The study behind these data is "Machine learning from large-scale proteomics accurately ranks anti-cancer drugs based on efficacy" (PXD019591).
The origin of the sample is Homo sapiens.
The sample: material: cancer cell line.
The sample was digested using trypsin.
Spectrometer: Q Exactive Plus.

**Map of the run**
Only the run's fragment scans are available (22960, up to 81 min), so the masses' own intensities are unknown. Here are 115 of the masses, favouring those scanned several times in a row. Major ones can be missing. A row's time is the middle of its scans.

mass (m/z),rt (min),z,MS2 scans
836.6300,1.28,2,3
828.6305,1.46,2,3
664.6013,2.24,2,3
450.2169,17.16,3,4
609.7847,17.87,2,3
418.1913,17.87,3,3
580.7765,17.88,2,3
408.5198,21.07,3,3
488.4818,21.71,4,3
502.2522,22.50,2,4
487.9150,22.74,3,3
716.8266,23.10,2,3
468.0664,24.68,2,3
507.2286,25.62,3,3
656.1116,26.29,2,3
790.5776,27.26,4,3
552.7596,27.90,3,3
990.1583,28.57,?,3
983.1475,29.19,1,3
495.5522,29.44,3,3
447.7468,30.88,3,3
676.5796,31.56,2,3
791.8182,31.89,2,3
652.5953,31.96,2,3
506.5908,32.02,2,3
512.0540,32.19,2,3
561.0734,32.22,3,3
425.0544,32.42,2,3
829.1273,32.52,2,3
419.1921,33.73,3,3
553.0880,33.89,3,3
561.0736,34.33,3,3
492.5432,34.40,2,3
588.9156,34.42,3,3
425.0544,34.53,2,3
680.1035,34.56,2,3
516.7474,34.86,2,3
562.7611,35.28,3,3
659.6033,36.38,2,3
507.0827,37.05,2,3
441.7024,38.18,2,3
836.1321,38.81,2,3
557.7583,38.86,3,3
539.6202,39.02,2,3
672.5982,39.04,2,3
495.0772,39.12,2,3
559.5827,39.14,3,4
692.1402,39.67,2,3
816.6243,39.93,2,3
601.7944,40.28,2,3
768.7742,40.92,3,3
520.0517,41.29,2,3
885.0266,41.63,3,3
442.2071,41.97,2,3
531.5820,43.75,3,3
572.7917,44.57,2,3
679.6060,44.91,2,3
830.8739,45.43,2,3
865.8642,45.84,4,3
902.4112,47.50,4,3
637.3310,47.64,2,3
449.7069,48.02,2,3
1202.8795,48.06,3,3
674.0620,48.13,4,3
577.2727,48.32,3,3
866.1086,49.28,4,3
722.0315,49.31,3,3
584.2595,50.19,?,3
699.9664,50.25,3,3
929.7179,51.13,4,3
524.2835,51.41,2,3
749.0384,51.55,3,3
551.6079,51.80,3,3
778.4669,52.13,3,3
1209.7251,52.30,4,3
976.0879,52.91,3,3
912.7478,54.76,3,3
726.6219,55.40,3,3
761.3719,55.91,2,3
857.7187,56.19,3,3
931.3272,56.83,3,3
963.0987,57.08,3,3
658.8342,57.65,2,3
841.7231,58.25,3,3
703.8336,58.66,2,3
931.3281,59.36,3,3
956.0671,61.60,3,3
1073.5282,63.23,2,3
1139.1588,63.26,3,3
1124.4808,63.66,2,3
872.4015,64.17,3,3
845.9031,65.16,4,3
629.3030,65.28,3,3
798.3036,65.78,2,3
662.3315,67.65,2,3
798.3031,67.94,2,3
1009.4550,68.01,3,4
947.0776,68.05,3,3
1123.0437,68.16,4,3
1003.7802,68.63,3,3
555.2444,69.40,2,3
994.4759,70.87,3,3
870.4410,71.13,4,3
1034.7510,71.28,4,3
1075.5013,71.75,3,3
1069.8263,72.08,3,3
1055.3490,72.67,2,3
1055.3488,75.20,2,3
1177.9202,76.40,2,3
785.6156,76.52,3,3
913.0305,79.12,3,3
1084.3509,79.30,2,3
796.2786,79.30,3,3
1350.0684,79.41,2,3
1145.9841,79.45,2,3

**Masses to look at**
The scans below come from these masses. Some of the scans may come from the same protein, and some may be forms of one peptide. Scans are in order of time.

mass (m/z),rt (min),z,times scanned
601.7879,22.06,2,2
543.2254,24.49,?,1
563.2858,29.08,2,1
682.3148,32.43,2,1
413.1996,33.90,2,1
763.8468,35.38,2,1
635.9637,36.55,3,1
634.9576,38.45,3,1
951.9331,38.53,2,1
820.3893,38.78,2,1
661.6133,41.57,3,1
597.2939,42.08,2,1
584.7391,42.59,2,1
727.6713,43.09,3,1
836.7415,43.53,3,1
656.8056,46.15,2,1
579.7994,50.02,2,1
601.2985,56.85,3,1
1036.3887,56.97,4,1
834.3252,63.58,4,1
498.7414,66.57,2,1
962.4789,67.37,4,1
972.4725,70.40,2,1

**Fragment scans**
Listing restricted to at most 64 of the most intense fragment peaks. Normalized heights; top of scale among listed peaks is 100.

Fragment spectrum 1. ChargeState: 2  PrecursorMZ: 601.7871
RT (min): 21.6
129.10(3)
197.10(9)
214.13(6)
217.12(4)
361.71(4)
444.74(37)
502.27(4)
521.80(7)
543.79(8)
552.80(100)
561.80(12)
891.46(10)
Annotation: 217.12: y2 +PT, 214.13: b2 +GR, 361.71: b7 2+, 891.46: y9-H3PO4, 197.10: b2-NH3, 444.74: b9-H3PO4 2+, 552.80: prec-H3PO4 2+
Call: GRPARPSPS[Phospho]PT (20%); else GRPARPS[Phospho]PSPT (15%)
The doubt is over which residue is modified.
Protein: Centrosomal protein CCDC61 (CCDC61, Q9Y6R9), if the peptide is right

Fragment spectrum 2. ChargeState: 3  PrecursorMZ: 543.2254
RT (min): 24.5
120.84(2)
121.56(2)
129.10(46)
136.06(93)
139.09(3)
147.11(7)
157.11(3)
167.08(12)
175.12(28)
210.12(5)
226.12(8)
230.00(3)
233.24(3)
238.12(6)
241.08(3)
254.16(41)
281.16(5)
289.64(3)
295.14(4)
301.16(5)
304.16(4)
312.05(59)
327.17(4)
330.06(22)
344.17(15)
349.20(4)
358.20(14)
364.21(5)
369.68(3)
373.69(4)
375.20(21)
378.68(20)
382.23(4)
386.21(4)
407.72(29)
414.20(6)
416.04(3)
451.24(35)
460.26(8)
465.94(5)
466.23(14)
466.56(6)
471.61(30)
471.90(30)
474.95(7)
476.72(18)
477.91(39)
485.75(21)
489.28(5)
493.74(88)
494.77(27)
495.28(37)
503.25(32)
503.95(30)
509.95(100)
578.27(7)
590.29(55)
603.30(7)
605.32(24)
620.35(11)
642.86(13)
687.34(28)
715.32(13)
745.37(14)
Annotation: 175.12: y1 +R, 304.16: y2 +E, 375.20: y3 +A, 503.25: y4 +Q, 590.29: y5 +S, 687.34: y6 +P, 344.17: y6 2+, 254.16: b2 +RP, 382.23: b3 +Q, 157.11: y1-H2O, 378.68: y7-H3PO4 2+, 414.20: y8-H3PO4 2+, 364.21: b3-H2O, 451.24: b4-H3PO4, 605.32: b6-H3PO4, 226.12: internal-PGA
Call: RPQS[Phospho]PGAS[Phospho]PSQAER (99%)
Protein: Msx2-interacting protein (SPEN, Q96T58)

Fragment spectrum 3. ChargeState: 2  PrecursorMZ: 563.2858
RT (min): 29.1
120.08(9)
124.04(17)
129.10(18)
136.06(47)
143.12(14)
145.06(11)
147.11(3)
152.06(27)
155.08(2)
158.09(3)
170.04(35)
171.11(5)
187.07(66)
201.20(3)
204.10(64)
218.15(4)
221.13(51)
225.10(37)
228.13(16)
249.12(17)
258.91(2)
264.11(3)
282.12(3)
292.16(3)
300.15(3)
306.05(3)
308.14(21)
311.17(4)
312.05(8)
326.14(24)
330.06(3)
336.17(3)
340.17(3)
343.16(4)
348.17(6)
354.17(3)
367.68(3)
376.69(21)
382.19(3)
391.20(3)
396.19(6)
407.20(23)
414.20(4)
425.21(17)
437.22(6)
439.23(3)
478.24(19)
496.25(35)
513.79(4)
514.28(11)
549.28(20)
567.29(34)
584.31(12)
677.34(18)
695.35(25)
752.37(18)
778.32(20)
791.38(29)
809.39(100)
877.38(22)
Annotation: 204.10: y2 +NA, 225.10: b2 +SH, 326.14: b3 +T, 425.21: b4 +V, 496.25: b5 +A, 567.29: b6 +A, 695.35: b7 +Q, 348.17: b7 2+, 752.37: b8 +G, 376.69: b8 2+, 809.39: b9 +G, 187.07: y2-NH3, 300.15: y3-NH3, 414.20: y5-NH3, 308.14: b3-H2O, 407.20: b4-H2O, 478.24: b5-H2O, 549.28: b6-H2O, 677.34: b7-H2O, 367.68: b8-H2O 2+, 791.38: b9-H2O, 396.19: b9-H2O 2+, 143.12: internal-VA-CO, 171.11: internal-VA, 228.13: internal-IN
Call: SHTVAAQGGINA (99%)
Protein: Succinate dehydrogenase [ubiquinone] flavoprotein subunit, mitochondrial (SDHA, P31040)

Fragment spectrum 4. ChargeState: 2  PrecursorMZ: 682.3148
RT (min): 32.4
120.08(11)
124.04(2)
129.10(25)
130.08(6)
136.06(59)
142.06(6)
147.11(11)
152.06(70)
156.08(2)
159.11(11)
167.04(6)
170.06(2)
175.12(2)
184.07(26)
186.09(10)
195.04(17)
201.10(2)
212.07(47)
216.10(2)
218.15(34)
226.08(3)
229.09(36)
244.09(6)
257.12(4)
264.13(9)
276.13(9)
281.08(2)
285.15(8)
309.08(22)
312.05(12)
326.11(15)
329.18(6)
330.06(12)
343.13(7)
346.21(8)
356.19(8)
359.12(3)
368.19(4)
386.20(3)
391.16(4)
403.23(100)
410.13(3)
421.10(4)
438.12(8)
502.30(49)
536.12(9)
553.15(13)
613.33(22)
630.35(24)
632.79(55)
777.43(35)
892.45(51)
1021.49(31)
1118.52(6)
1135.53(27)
Annotation: 147.11: y1 +K, 218.15: y2 +A, 346.21: y3 +Q, 403.23: y4 +G, 502.30: y5 +V, 630.35: y6 +Q, 777.43: y7 +F, 892.45: y8 +D, 1021.49: y9 +E, 1135.53: y10 +N, 229.09: b2 +NN, 343.13: b3 +N, 129.10: y1-H2O, 130.08: y1-NH3, 329.18: y3-NH3, 386.20: y4-NH3, 613.33: y6-NH3, 1118.52: y10-NH3, 212.07: b2-NH3, 326.11: b3-NH3, 201.10: a2, 186.09: internal-GQ, 216.10: internal-NE-CO, 226.08: internal-NE-H2O, 244.09: internal-NE, 257.12: internal-GQA, 276.13: internal-FQ, 285.15: internal-QVG, 356.19: internal-VGQA, 359.12: internal-NED, 391.16: internal-DFQ, 120.08: immonium F
Call: NNNEDFQVGQAK (99%)
Protein: Transketolase (TKT, P29401)

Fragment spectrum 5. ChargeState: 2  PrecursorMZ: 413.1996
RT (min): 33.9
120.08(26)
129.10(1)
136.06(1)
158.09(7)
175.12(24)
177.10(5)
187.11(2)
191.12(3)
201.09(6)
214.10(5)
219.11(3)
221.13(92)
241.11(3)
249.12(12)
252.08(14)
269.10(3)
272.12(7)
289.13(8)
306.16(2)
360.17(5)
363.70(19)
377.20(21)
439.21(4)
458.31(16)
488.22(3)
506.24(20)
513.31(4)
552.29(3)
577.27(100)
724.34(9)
Annotation: 724.34: y6, 249.12: b2 +TF, 577.27: b5 +DRG, 221.13: a2, 120.08: immonium F
Call: TFDRGMV (75%)
Protein: Succinate dehydrogenase [ubiquinone] flavoprotein subunit, mitochondrial (SDHA, P31040), if the peptide is right

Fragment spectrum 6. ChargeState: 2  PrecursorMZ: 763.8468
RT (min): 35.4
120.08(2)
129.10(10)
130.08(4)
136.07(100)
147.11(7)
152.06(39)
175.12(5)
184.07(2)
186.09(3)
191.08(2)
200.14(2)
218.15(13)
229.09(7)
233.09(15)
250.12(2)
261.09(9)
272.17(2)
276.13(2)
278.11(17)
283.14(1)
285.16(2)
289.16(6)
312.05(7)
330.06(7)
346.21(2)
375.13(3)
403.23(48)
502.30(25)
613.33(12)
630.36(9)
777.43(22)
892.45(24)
Against scan 4, the neutral mass is about 163.06 Da heavier. Shared peaks include scan 4's y1, y2, y3, y4, y5, y6, y7 and y8.
Annotation: 147.11: y1 +K, 218.15: y2 +A, 346.21: y3 +Q, 403.23: y4 +G, 502.30: y5 +V, 630.36: y6 +Q, 777.43: y7 +F, 892.45: y8 +D, 278.11: b2 +YN, 129.10: y1-H2O, 130.08: y1-NH3, 200.14: y2-H2O, 613.33: y6-NH3, 261.09: b2-NH3, 375.13: b3-NH3, 250.12: a2, 186.09: internal-GQ, 229.09: internal-NN, 276.13: internal-FQ, 285.16: internal-QVG, 120.08: immonium F
Call: YNNNEDFQVGQAK (99%)
Protein: Transketolase (TKT, P29401)

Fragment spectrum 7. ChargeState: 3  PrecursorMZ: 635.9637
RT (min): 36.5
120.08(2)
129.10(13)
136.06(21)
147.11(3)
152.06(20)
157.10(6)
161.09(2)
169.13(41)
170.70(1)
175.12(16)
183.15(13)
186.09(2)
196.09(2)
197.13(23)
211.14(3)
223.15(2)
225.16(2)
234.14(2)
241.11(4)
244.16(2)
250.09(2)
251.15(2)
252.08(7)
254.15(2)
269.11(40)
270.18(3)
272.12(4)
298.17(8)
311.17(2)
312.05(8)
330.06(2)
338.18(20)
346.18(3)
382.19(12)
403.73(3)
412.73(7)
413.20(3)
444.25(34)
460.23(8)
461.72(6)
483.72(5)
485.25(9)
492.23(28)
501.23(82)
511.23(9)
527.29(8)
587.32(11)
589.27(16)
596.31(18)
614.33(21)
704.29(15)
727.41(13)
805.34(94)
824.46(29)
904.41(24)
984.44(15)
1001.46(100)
Annotation: 175.12: y1 +R, 444.25: y4 +PTA, 461.72: y8 2+, 269.11: b2 +MH, 382.19: b3 +I, 511.23: b4 +E, 984.44: b8, 527.29: y5-H3PO4, 614.33: y6-H3PO4, 727.41: y7-H3PO4, 824.46: y8-H3PO4, 412.73: y8-H3PO4 2+, 483.72: b8-H2O 2+, 241.11: a2
Call: MHIEKDETPLST[Phospho]PTAR (90%); else MHIEKDETPLS[Phospho]TPTAR (10%)
The doubt is over which residue is modified.
Protein: Dachshund homolog 1 (DACH1, Q9UI36)

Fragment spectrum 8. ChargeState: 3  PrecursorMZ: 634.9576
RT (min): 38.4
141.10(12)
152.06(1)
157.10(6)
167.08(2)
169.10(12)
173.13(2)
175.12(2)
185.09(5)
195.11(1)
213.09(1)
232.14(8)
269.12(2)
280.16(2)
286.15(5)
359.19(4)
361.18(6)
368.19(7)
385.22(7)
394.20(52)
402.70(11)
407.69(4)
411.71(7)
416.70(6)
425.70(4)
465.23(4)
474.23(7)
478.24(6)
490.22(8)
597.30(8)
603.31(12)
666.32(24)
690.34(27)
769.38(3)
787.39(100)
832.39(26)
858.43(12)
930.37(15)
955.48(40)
Annotation: 175.12: y1 +R, 232.14: y2 +G, 361.18: y3 +E, 490.22: y4 +E, 603.31: y5 +L, 690.34: y6 +S, 787.39: y7 +P, 394.20: y7 2+, 858.43: y8 +A, 955.48: y9 +P, 478.24: y9 2+, 286.15: b2 +ER, 385.22: b3 +V, 597.30: b5 +PD, 769.38: y7-H2O, 269.12: b2-NH3, 368.19: b3-NH3, 666.32: b6-H3PO4, 930.37: b8-H2O, 425.70: b8-H3PO4 2+, 474.23: b9-H3PO4 2+, 141.10: internal-PA-CO, 157.10: internal-PS-CO, 167.08: internal-PS-H2O, 169.10: internal-PA, 185.09: internal-PS, 213.09: internal-PD
Call: ERVPDS[Phospho]PSPAPSLEEGR (90%); else ERVPDSPS[Phospho]PAPSLEEGR (5%)
The doubt is over which residue is modified.
Protein: Dachshund homolog 1 (DACH1, Q9UI36)

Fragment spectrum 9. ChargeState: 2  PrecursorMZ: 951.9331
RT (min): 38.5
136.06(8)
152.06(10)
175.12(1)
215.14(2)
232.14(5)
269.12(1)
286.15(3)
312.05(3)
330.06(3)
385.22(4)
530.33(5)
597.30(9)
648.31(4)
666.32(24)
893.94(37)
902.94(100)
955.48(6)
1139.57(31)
Same neutral mass as scan 8, in a different charge state and at about the same time. Shared peaks include that scan's b2, b3, b5, y1, y2 and y9.
Annotation: 175.12: y1 +R, 232.14: y2 +G, 955.48: y9, 1139.57: y11 +PS, 286.15: b2 +ER, 385.22: b3 +V, 597.30: b5 +PD, 269.12: b2-NH3, 666.32: b6-H3PO4, 902.94: prec-H3PO4 2+
Call: ERVPDS[Phospho]PSPAPSLEEGR (90%)
Protein: Dachshund homolog 1 (DACH1, Q9UI36)

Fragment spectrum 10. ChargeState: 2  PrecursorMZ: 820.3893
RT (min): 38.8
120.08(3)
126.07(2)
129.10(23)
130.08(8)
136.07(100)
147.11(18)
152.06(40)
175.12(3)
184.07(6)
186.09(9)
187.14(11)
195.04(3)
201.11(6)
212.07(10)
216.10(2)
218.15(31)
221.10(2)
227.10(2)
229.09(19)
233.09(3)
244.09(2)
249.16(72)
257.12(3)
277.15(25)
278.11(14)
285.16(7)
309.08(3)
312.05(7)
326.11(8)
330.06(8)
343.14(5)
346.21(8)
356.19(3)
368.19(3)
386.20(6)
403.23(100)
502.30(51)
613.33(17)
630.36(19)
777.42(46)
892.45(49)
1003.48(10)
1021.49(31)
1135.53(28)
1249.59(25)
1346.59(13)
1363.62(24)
Relative to scan 6, the neutral mass is about 113.09 Da heavier. The peaks in common include that scan's y1, y2, y3, y4, y5, y6, y7 and y8.
Annotation: 147.11: y1 +K, 218.15: y2 +A, 346.21: y3 +Q, 403.23: y4 +G, 502.30: y5 +V, 630.36: y6 +Q, 777.42: y7 +F, 892.45: y8 +D, 1021.49: y9 +E, 1135.53: y10 +N, 1249.59: y11 +N, 1363.62: y12 +N, 277.15: b2 +IY, 129.10: y1-H2O, 130.08: y1-NH3, 386.20: y4-NH3, 613.33: y6-NH3, 1003.48: y9-H2O, 1346.59: y12-NH3, 249.16: a2, 186.09: internal-GQ, 216.10: internal-NE-CO, 229.09: internal-NN, 244.09: internal-NE, 257.12: internal-GQA, 278.11: internal-YN, 285.16: internal-QVG, 343.14: internal-NNN, 356.19: internal-VGQA, 120.08: immonium F, 136.07: immonium Y
Call: IYNNNEDFQVGQAK (99%)
Protein: Transketolase (TKT, P29401)

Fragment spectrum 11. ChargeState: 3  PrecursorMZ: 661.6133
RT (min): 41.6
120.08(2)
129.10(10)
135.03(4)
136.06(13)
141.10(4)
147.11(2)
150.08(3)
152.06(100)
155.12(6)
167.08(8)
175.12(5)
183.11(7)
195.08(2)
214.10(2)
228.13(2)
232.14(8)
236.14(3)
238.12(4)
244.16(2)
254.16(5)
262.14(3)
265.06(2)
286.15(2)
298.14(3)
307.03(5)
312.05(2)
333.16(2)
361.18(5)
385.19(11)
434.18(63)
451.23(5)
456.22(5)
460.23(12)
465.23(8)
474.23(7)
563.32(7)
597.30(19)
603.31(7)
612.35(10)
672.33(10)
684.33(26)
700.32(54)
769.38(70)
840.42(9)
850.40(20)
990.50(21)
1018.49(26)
Against scan 9, the neutral mass is about 79.97 Da heavier. Shared peaks include scan 9's b2, b5, y1 and y2.
Annotation: 175.12: y1 +R, 232.14: y2 +G, 361.18: y3 +E, 603.31: y5 +LE, 434.18: y7 2+ +PS[Phospho], 286.15: b2 +ER, 597.30: b5 +VPD, 684.33: b6 +S, 672.33: y6-H3PO4, 769.38: y7-H3PO4, 385.19: y7-H3PO4 2+, 840.42: y8-H3PO4, 850.40: b8-H3PO4, 474.23: b9-H3PO4 2+, 1018.49: b10-H3PO4, 265.06: internal-PS[Phospho]
Call: ERVPDSPS[Phospho]PAPS[Phospho]LEEGR (95%)
Protein: Dachshund homolog 1 (DACH1, Q9UI36)

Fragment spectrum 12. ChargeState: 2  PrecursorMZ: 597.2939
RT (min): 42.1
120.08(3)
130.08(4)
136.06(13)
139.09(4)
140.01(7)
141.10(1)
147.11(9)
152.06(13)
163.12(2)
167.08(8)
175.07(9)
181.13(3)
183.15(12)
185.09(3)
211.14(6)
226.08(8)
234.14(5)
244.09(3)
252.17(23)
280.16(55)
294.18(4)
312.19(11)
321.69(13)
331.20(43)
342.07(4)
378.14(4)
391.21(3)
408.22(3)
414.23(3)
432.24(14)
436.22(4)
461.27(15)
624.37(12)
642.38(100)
Annotation: 147.11: y1 +K, 234.14: y2 +S, 331.20: y3 +P, 432.24: y4 +T, 642.38: y6 +PL, 321.69: y6 2+, 175.07: b2 +SS, 342.07: b3 +S[Phospho], 130.08: y1-NH3, 414.23: y4-H2O, 624.37: y6-H2O, 461.27: y9-H3PO4 2+, 244.09: b3-H3PO4, 167.08: internal-PS-H2O, 183.15: internal-PI-CO, 185.09: internal-PS, 211.14: internal-PI, 294.18: internal-PLT-H2O, 312.19: internal-PLT, 378.14: internal-S[Phospho]PI
Call: SSS[Phospho]PIPLTPSK (99%)
Protein: MSL complex subunit 3 (MSL3, Q8N5Y2)

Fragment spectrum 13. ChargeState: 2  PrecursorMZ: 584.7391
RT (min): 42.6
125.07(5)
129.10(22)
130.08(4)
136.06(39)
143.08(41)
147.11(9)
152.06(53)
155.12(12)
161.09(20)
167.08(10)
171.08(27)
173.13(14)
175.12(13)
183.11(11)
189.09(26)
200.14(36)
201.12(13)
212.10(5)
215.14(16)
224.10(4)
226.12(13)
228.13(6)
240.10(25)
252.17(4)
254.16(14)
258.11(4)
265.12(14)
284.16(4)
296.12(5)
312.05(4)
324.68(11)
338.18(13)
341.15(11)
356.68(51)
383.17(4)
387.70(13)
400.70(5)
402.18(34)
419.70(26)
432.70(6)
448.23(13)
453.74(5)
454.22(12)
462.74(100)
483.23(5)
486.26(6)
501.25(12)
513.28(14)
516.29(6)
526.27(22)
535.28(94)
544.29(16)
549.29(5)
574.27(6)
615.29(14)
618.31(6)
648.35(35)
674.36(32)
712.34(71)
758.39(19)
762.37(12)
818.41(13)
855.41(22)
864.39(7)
Annotation: 265.12: y2 +M[Oxidation]V, 402.18: y3 +H, 501.25: y4 +V, 615.29: y5 +N, 712.34: y6 +P, 356.68: y6 2+, 189.09: b2 +ST, 201.12: y2-CH4SO, 338.18: y3-CH4SO, 648.35: y6-CH4SO, 324.68: y6-CH4SO 2+, 171.08: b2-H2O, 258.11: b3-H3PO4, 161.09: a2
Call: STS[Phospho]TPNVHM[Oxidation]V (60%); else STST[Phospho]PNVHM[Oxidation]V (20%); else ST[Phospho]STPNVHM[Oxidation]V (10%); else S[Phospho]TSTPNVHM[Oxidation]V (10%)
The doubt is over which residue is modified.
Protein: RAF proto-oncogene serine/threonine-protein kinase (RAF1, P04049) (or a close relative)

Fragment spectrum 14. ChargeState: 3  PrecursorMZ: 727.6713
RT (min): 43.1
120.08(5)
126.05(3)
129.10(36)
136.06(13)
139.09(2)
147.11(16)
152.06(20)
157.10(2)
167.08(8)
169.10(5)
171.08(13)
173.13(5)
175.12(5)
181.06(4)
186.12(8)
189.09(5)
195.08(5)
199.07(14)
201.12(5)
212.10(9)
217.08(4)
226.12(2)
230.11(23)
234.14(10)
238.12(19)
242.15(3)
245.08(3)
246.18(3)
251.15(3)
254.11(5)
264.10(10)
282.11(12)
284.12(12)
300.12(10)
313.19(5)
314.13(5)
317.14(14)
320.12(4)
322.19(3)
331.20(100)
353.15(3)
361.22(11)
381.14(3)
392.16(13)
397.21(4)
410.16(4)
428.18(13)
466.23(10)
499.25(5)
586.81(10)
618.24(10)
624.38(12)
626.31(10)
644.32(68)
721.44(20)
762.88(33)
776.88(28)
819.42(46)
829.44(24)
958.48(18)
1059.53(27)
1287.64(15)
Annotation: 147.11: y1 +K, 234.14: y2 +S, 331.20: y3 +P, 644.32: y6 +PTD, 829.44: y8 +GK, 958.48: y9 +E, 1059.53: y10 +T, 586.81: y11 2+ +L, 1287.64: y12 +D, 217.08: b2 +ES, 129.10: y1-H2O, 313.19: y3-H2O, 157.10: y3-H2O 2+, 626.31: y6-H2O, 762.88: y15-H3PO4 2+, 199.07: b2-H2O, 300.12: b3-H2O, 428.18: b4-H2O, 189.09: a2, 169.10: internal-PA, 186.12: internal-GK, 212.10: internal-TQ-H2O, 230.11: internal-TQ, 242.15: internal-QL, 284.12: internal-PAD, 314.13: internal-PTD, 317.14: internal-STQ, 397.21: internal-PADL
Call: ESTQLS[Phospho]PADLTEGKPTDPSK (99%)
Protein: RNA cytosine C(5)-methyltransferase NSUN2 (NSUN2, Q08J23)

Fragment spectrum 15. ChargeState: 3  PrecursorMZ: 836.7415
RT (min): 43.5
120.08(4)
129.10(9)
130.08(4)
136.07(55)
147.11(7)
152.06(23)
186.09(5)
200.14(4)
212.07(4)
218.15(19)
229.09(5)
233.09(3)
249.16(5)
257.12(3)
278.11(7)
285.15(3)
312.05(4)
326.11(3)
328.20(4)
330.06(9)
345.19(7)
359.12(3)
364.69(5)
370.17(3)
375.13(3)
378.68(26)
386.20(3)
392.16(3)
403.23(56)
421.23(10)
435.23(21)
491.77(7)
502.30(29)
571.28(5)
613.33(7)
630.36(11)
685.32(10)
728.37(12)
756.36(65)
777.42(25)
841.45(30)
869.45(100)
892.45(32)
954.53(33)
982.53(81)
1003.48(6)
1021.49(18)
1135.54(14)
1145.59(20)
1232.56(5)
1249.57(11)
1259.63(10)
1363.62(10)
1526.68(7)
Compared with scan 10, this peptide measures about 868.44 Da heavier. Recurring here: that scan's y5, y6, y7, y8, y9, y10, y11 and y12. Shifted by that mass: that scan's b2 to 1145.59 (b10 here).
Annotation: 147.11: y1 +K, 218.15: y2 +A, 403.23: y4 +GQ, 502.30: y5 +V, 630.36: y6 +Q, 777.42: y7 +F, 892.45: y8 +D, 1021.49: y9 +E, 1135.54: y10 +N, 1249.57: y11 +N, 1363.62: y12 +N, 1526.68: y13 +Y, 345.19: b3 +TSR, 571.28: b5 +PE, 685.32: b6 +N, 756.36: b7 +A, 378.68: b7 2+, 869.45: b8 +I, 435.23: b8 2+, 982.53: b9 +I, 491.77: b9 2+, 1145.59: b10 +Y, 1259.63: b11 +N, 129.10: y1-H2O, 130.08: y1-NH3, 200.14: y2-H2O, 328.20: y3-H2O, 386.20: y4-NH3, 613.33: y6-NH3, 1003.48: y9-H2O, 1232.56: y11-NH3, 370.17: b7-NH3 2+, 728.37: a7, 841.45: a8, 954.53: a9, 186.09: internal-NA, 229.09: internal-NN, 257.12: internal-GQA, 278.11: internal-YN, 285.15: internal-QVG, 359.12: internal-NED, 392.16: internal-YNN, 120.08: immonium F
Call: TSRPENAIIYNNNEDFQVGQAK (99%)
Protein: Transketolase (TKT, P29401)

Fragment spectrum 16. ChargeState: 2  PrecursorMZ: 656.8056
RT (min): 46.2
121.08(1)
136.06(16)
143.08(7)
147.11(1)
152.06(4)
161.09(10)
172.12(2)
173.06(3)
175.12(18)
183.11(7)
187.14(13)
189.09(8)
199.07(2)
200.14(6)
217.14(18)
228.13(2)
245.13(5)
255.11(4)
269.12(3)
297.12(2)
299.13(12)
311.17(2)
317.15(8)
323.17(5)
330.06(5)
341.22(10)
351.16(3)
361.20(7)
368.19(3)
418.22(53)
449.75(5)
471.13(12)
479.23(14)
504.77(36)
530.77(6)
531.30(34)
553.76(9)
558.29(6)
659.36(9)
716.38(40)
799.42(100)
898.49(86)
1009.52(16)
Annotation: 175.12: y1 +R, 361.20: y2 +W, 418.22: y3 +G, 531.30: y4 +I, 659.36: y5 +Q, 716.38: y6 +G, 189.09: b2 +TS, 317.15: b3 +Q, 799.42: y7-H3PO4, 898.49: y8-H3PO4, 449.75: y8-H3PO4 2+, 553.76: y9-H2O 2+, 299.13: b3-H2O, 161.09: a2, 200.14: internal-QV-CO, 228.13: internal-QV
Call: TSQVT[Phospho]GQIGWR (99%)
Protein: AP-2 complex subunit mu (AP2M1, Q96CW1)

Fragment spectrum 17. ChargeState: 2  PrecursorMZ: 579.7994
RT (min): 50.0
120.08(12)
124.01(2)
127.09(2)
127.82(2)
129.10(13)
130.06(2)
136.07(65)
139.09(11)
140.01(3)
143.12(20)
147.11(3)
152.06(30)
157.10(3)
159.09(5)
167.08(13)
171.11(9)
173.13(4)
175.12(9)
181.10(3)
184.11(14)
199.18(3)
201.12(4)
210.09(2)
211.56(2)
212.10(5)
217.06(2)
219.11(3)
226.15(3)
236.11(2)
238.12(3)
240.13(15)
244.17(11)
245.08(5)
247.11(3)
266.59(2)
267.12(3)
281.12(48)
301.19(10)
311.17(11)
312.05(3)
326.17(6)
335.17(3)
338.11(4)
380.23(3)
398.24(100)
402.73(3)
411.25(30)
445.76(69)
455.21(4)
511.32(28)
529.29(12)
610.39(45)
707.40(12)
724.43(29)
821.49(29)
Annotation: 147.11: y1 +K, 244.17: y2 +P, 301.19: y3 +G, 398.24: y4 +P, 511.32: y5 +L, 610.39: y6 +V, 724.43: y7 +N, 821.49: y8 +P, 411.25: y8 2+, 171.11: b2 +GL, 338.11: b3 +S[Phospho], 129.10: y1-H2O, 226.15: y2-H2O, 380.23: y4-H2O, 402.73: y8-NH3 2+, 445.76: y9-H3PO4 2+, 240.13: b3-H3PO4, 143.12: a2, 184.11: internal-PN-CO, 212.10: internal-PN, 311.17: internal-PNV
Call: GLS[Phospho]PNVLPGPK (99%)
Protein: Dachshund homolog 1 (DACH1, Q9UI36)

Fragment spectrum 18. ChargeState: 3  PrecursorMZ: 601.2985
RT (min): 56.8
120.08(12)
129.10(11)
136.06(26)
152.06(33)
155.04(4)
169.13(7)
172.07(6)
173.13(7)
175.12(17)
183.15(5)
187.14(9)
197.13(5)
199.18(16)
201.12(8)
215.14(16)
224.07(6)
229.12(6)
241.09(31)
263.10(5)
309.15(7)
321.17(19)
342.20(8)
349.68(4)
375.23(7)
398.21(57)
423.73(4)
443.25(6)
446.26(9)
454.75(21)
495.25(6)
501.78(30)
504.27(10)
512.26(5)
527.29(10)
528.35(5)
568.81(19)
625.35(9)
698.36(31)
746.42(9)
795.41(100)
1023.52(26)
Annotation: 175.12: y1 +R, 375.23: y3 +SL, 504.27: y4 +E, 321.17: y5 2+ +H, 698.36: y6 +G, 349.68: y6 2+, 795.41: y7 +P, 398.21: y7 2+, 454.75: y8 2+ +L, 1023.52: y9 +D, 512.26: y9 2+, 568.81: y10 2+ +I, 625.35: y11 2+ +L, 172.07: b2 +GN, 155.04: b2-NH3, 241.09: b3-H3PO4, 173.13: internal-SL-CO, 187.14: internal-LT-CO, 197.13: internal-LT-H2O, 201.12: internal-SL, 215.14: internal-LT, 229.12: internal-ID, 342.20: internal-LID, 443.25: internal-TLID
Call: GNS[Phospho]LTLIDLPGHESLR (80%); else GNSLT[Phospho]LIDLPGHESLR (15%)
The doubt is over which residue is modified.
Protein: Signal recognition particle receptor subunit beta (SRPRB, Q9Y5M8)

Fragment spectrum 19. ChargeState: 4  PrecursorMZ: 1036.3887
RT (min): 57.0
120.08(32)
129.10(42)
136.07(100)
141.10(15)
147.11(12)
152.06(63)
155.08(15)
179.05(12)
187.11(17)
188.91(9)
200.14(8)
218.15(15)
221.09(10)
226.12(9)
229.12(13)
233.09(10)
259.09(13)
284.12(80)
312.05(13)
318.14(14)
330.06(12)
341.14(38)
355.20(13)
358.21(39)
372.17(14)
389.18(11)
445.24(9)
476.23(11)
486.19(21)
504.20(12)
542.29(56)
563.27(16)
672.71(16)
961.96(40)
Annotation: none
Call: none found

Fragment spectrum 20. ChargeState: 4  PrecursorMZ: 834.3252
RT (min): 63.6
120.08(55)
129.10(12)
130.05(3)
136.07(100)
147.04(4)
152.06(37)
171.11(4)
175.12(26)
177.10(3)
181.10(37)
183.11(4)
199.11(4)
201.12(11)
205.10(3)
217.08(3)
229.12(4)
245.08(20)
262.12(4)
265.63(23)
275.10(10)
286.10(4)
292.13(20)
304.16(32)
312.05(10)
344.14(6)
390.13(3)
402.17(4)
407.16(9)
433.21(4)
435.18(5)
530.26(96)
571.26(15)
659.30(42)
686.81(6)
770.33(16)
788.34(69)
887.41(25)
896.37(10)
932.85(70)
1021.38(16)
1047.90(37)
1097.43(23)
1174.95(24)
Annotation: none
Call: no peptide assigned

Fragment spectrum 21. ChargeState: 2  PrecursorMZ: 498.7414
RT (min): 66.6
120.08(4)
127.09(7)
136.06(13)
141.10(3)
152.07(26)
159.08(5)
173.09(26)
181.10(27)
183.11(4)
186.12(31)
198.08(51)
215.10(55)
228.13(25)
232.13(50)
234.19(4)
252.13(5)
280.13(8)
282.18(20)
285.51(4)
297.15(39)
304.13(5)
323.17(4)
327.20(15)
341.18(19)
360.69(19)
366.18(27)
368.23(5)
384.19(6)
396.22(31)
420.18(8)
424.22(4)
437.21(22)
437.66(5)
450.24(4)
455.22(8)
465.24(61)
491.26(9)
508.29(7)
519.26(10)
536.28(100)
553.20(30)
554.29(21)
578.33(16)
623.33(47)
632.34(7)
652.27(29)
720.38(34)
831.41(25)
Annotation: 232.13: y2 +NV, 159.08: b2 +AS, 553.20: b5 +S[Phospho]LN, 652.27: b6 +V, 215.10: y2-NH3, 327.20: y3-H2O, 341.18: b4-H3PO4, 455.22: b5-H3PO4, 554.29: b6-H3PO4
Call: ASS[Phospho]LNVLNV (95%); else AS[Phospho]SLNVLNV (5%)
The doubt is over which residue is modified.
Protein: Isoform J of Kinesin light chain 1 (KLC1, Q07866-4) (or a close relative)

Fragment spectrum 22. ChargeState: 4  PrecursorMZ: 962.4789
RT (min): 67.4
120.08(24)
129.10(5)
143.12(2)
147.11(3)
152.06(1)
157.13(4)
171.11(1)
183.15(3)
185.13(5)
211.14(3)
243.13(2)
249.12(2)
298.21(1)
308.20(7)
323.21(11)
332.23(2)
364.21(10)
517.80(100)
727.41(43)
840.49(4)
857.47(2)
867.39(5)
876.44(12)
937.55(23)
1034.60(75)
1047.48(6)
Annotation: 147.11: y1 +K, 727.41: y8, 364.21: y8 2+, 840.49: y9 +L, 937.55: y10 +P, 1034.60: y11 +P, 517.80: y11 2+, 249.12: b2 +FT, 867.39: b8, 129.10: y1-H2O, 1047.48: b10-H2O, 143.12: internal-LG-CO, 171.11: internal-LG, 183.15: internal-PL-CO, 211.14: internal-PL, 243.13: internal-EL, 308.20: internal-PPL, 323.21: internal-PPK, 120.08: immonium F
Call: FTSSQTQSPTPPKPPS[Phospho]PSFELGLSSFPPLPGAAGNLK (20%); else FTSSQTQSPT[Phospho]PPKPPSPSFELGLSSFPPLPGAAGNLK (15%); else FTSSQTQS[Phospho]PTPPKPPSPSFELGLSSFPPLPGAAGNLK (5%); else FTSSQTQSPTPPKPPSPSFELGLS[Phospho]SFPPLPGAAGNLK (5%)
The doubt is over which residue is modified.
Protein: La-related protein 4B (LARP4B, Q92615), if the peptide is right

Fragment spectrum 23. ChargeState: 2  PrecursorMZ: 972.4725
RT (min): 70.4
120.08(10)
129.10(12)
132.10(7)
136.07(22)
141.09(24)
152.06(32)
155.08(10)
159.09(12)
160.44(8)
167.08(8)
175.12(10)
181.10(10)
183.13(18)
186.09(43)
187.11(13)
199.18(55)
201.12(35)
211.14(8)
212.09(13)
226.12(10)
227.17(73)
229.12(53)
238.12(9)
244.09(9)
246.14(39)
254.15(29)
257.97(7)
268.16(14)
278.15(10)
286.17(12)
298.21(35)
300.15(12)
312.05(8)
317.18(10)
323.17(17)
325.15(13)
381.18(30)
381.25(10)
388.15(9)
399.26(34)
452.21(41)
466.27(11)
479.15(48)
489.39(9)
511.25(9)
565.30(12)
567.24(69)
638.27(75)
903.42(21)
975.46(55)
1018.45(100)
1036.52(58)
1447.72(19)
Annotation: 132.10: y1 +I, 246.14: y2 +N, 317.18: y3 +A, 227.17: b2 +IL, 298.21: b3 +A, 399.26: b4 +T, 1036.52: b10, 229.12: y2-NH3, 300.15: y3-NH3, 1447.72: y14-H3PO4, 381.25: b4-H2O, 199.18: a2, 268.16: internal-LAT-H2O, 286.17: internal-LAT, 323.17: internal-PPQ, 452.21: internal-PPQE, 479.15: internal-PS[Phospho]VD, 567.24: internal-PPQED, 638.27: internal-PPQEDA
Call: ILATPPQEDAPS[Phospho]VDIANI (90%)
Protein: Transketolase (TKT, P29401)

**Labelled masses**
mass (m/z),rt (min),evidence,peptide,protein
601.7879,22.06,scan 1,GRPARPSPS[Phospho]PT (only a guess),"CCDC61, if the peptide is right"
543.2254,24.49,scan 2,RPQS[Phospho]PGAS[Phospho]PSQAER,SPEN
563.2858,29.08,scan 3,SHTVAAQGGINA,SDHA
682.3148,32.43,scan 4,NNNEDFQVGQAK,TKT
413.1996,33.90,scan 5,TFDRGMV (uncertain),"SDHA, if the peptide is right"
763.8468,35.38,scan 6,YNNNEDFQVGQAK,TKT
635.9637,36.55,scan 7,MHIEKDETPLST[Phospho]PTAR (site uncertain),DACH1
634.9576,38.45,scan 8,ERVPDS[Phospho]PSPAPSLEEGR (site uncertain),DACH1
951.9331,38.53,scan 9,ERVPDS[Phospho]PSPAPSLEEGR,DACH1
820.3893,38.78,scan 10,IYNNNEDFQVGQAK,TKT
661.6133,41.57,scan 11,ERVPDSPS[Phospho]PAPS[Phospho]LEEGR,DACH1
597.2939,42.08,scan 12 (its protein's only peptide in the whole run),SSS[Phospho]PIPLTPSK,MSL3 (rests on one peptide)
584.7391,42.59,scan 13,STS[Phospho]TPNVHM[Oxidation]V (site uncertain),RAF1 (or a close relative)
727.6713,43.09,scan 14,ESTQLS[Phospho]PADLTEGKPTDPSK,NSUN2
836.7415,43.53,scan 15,TSRPENAIIYNNNEDFQVGQAK,TKT
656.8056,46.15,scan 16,TSQVT[Phospho]GQIGWR,AP2M1
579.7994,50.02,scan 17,GLS[Phospho]PNVLPGPK,DACH1
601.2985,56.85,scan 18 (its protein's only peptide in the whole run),GNS[Phospho]LTLIDLPGHESLR (site uncertain),SRPRB (rests on one peptide)
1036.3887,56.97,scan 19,no label,-
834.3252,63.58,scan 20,no label,-
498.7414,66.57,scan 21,ASS[Phospho]LNVLNV (site uncertain),KLC1 (or a close relative)
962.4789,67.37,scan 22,FTSSQTQSPTPPKPPS[Phospho]PSFELGLSSFPPLPGAAGNLK (only a guess),"LARP4B, if the peptide is right"
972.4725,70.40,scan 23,ILATPPQEDAPS[Phospho]VDIANI,TKT

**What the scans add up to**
- Scans 4, 6, 10, 15 and 23: 5 peptides of Transketolase (TKT, P29401). These scans cover residues 284-301 and 472-493 of its 623 residues.
- Scans 7, 8, 9, 11 and 17: 3 peptides of Dachshund homolog 1 (DACH1, Q9UI36). These scans cover residues 486-502, 545-555 and 571-586 of its 758 residues.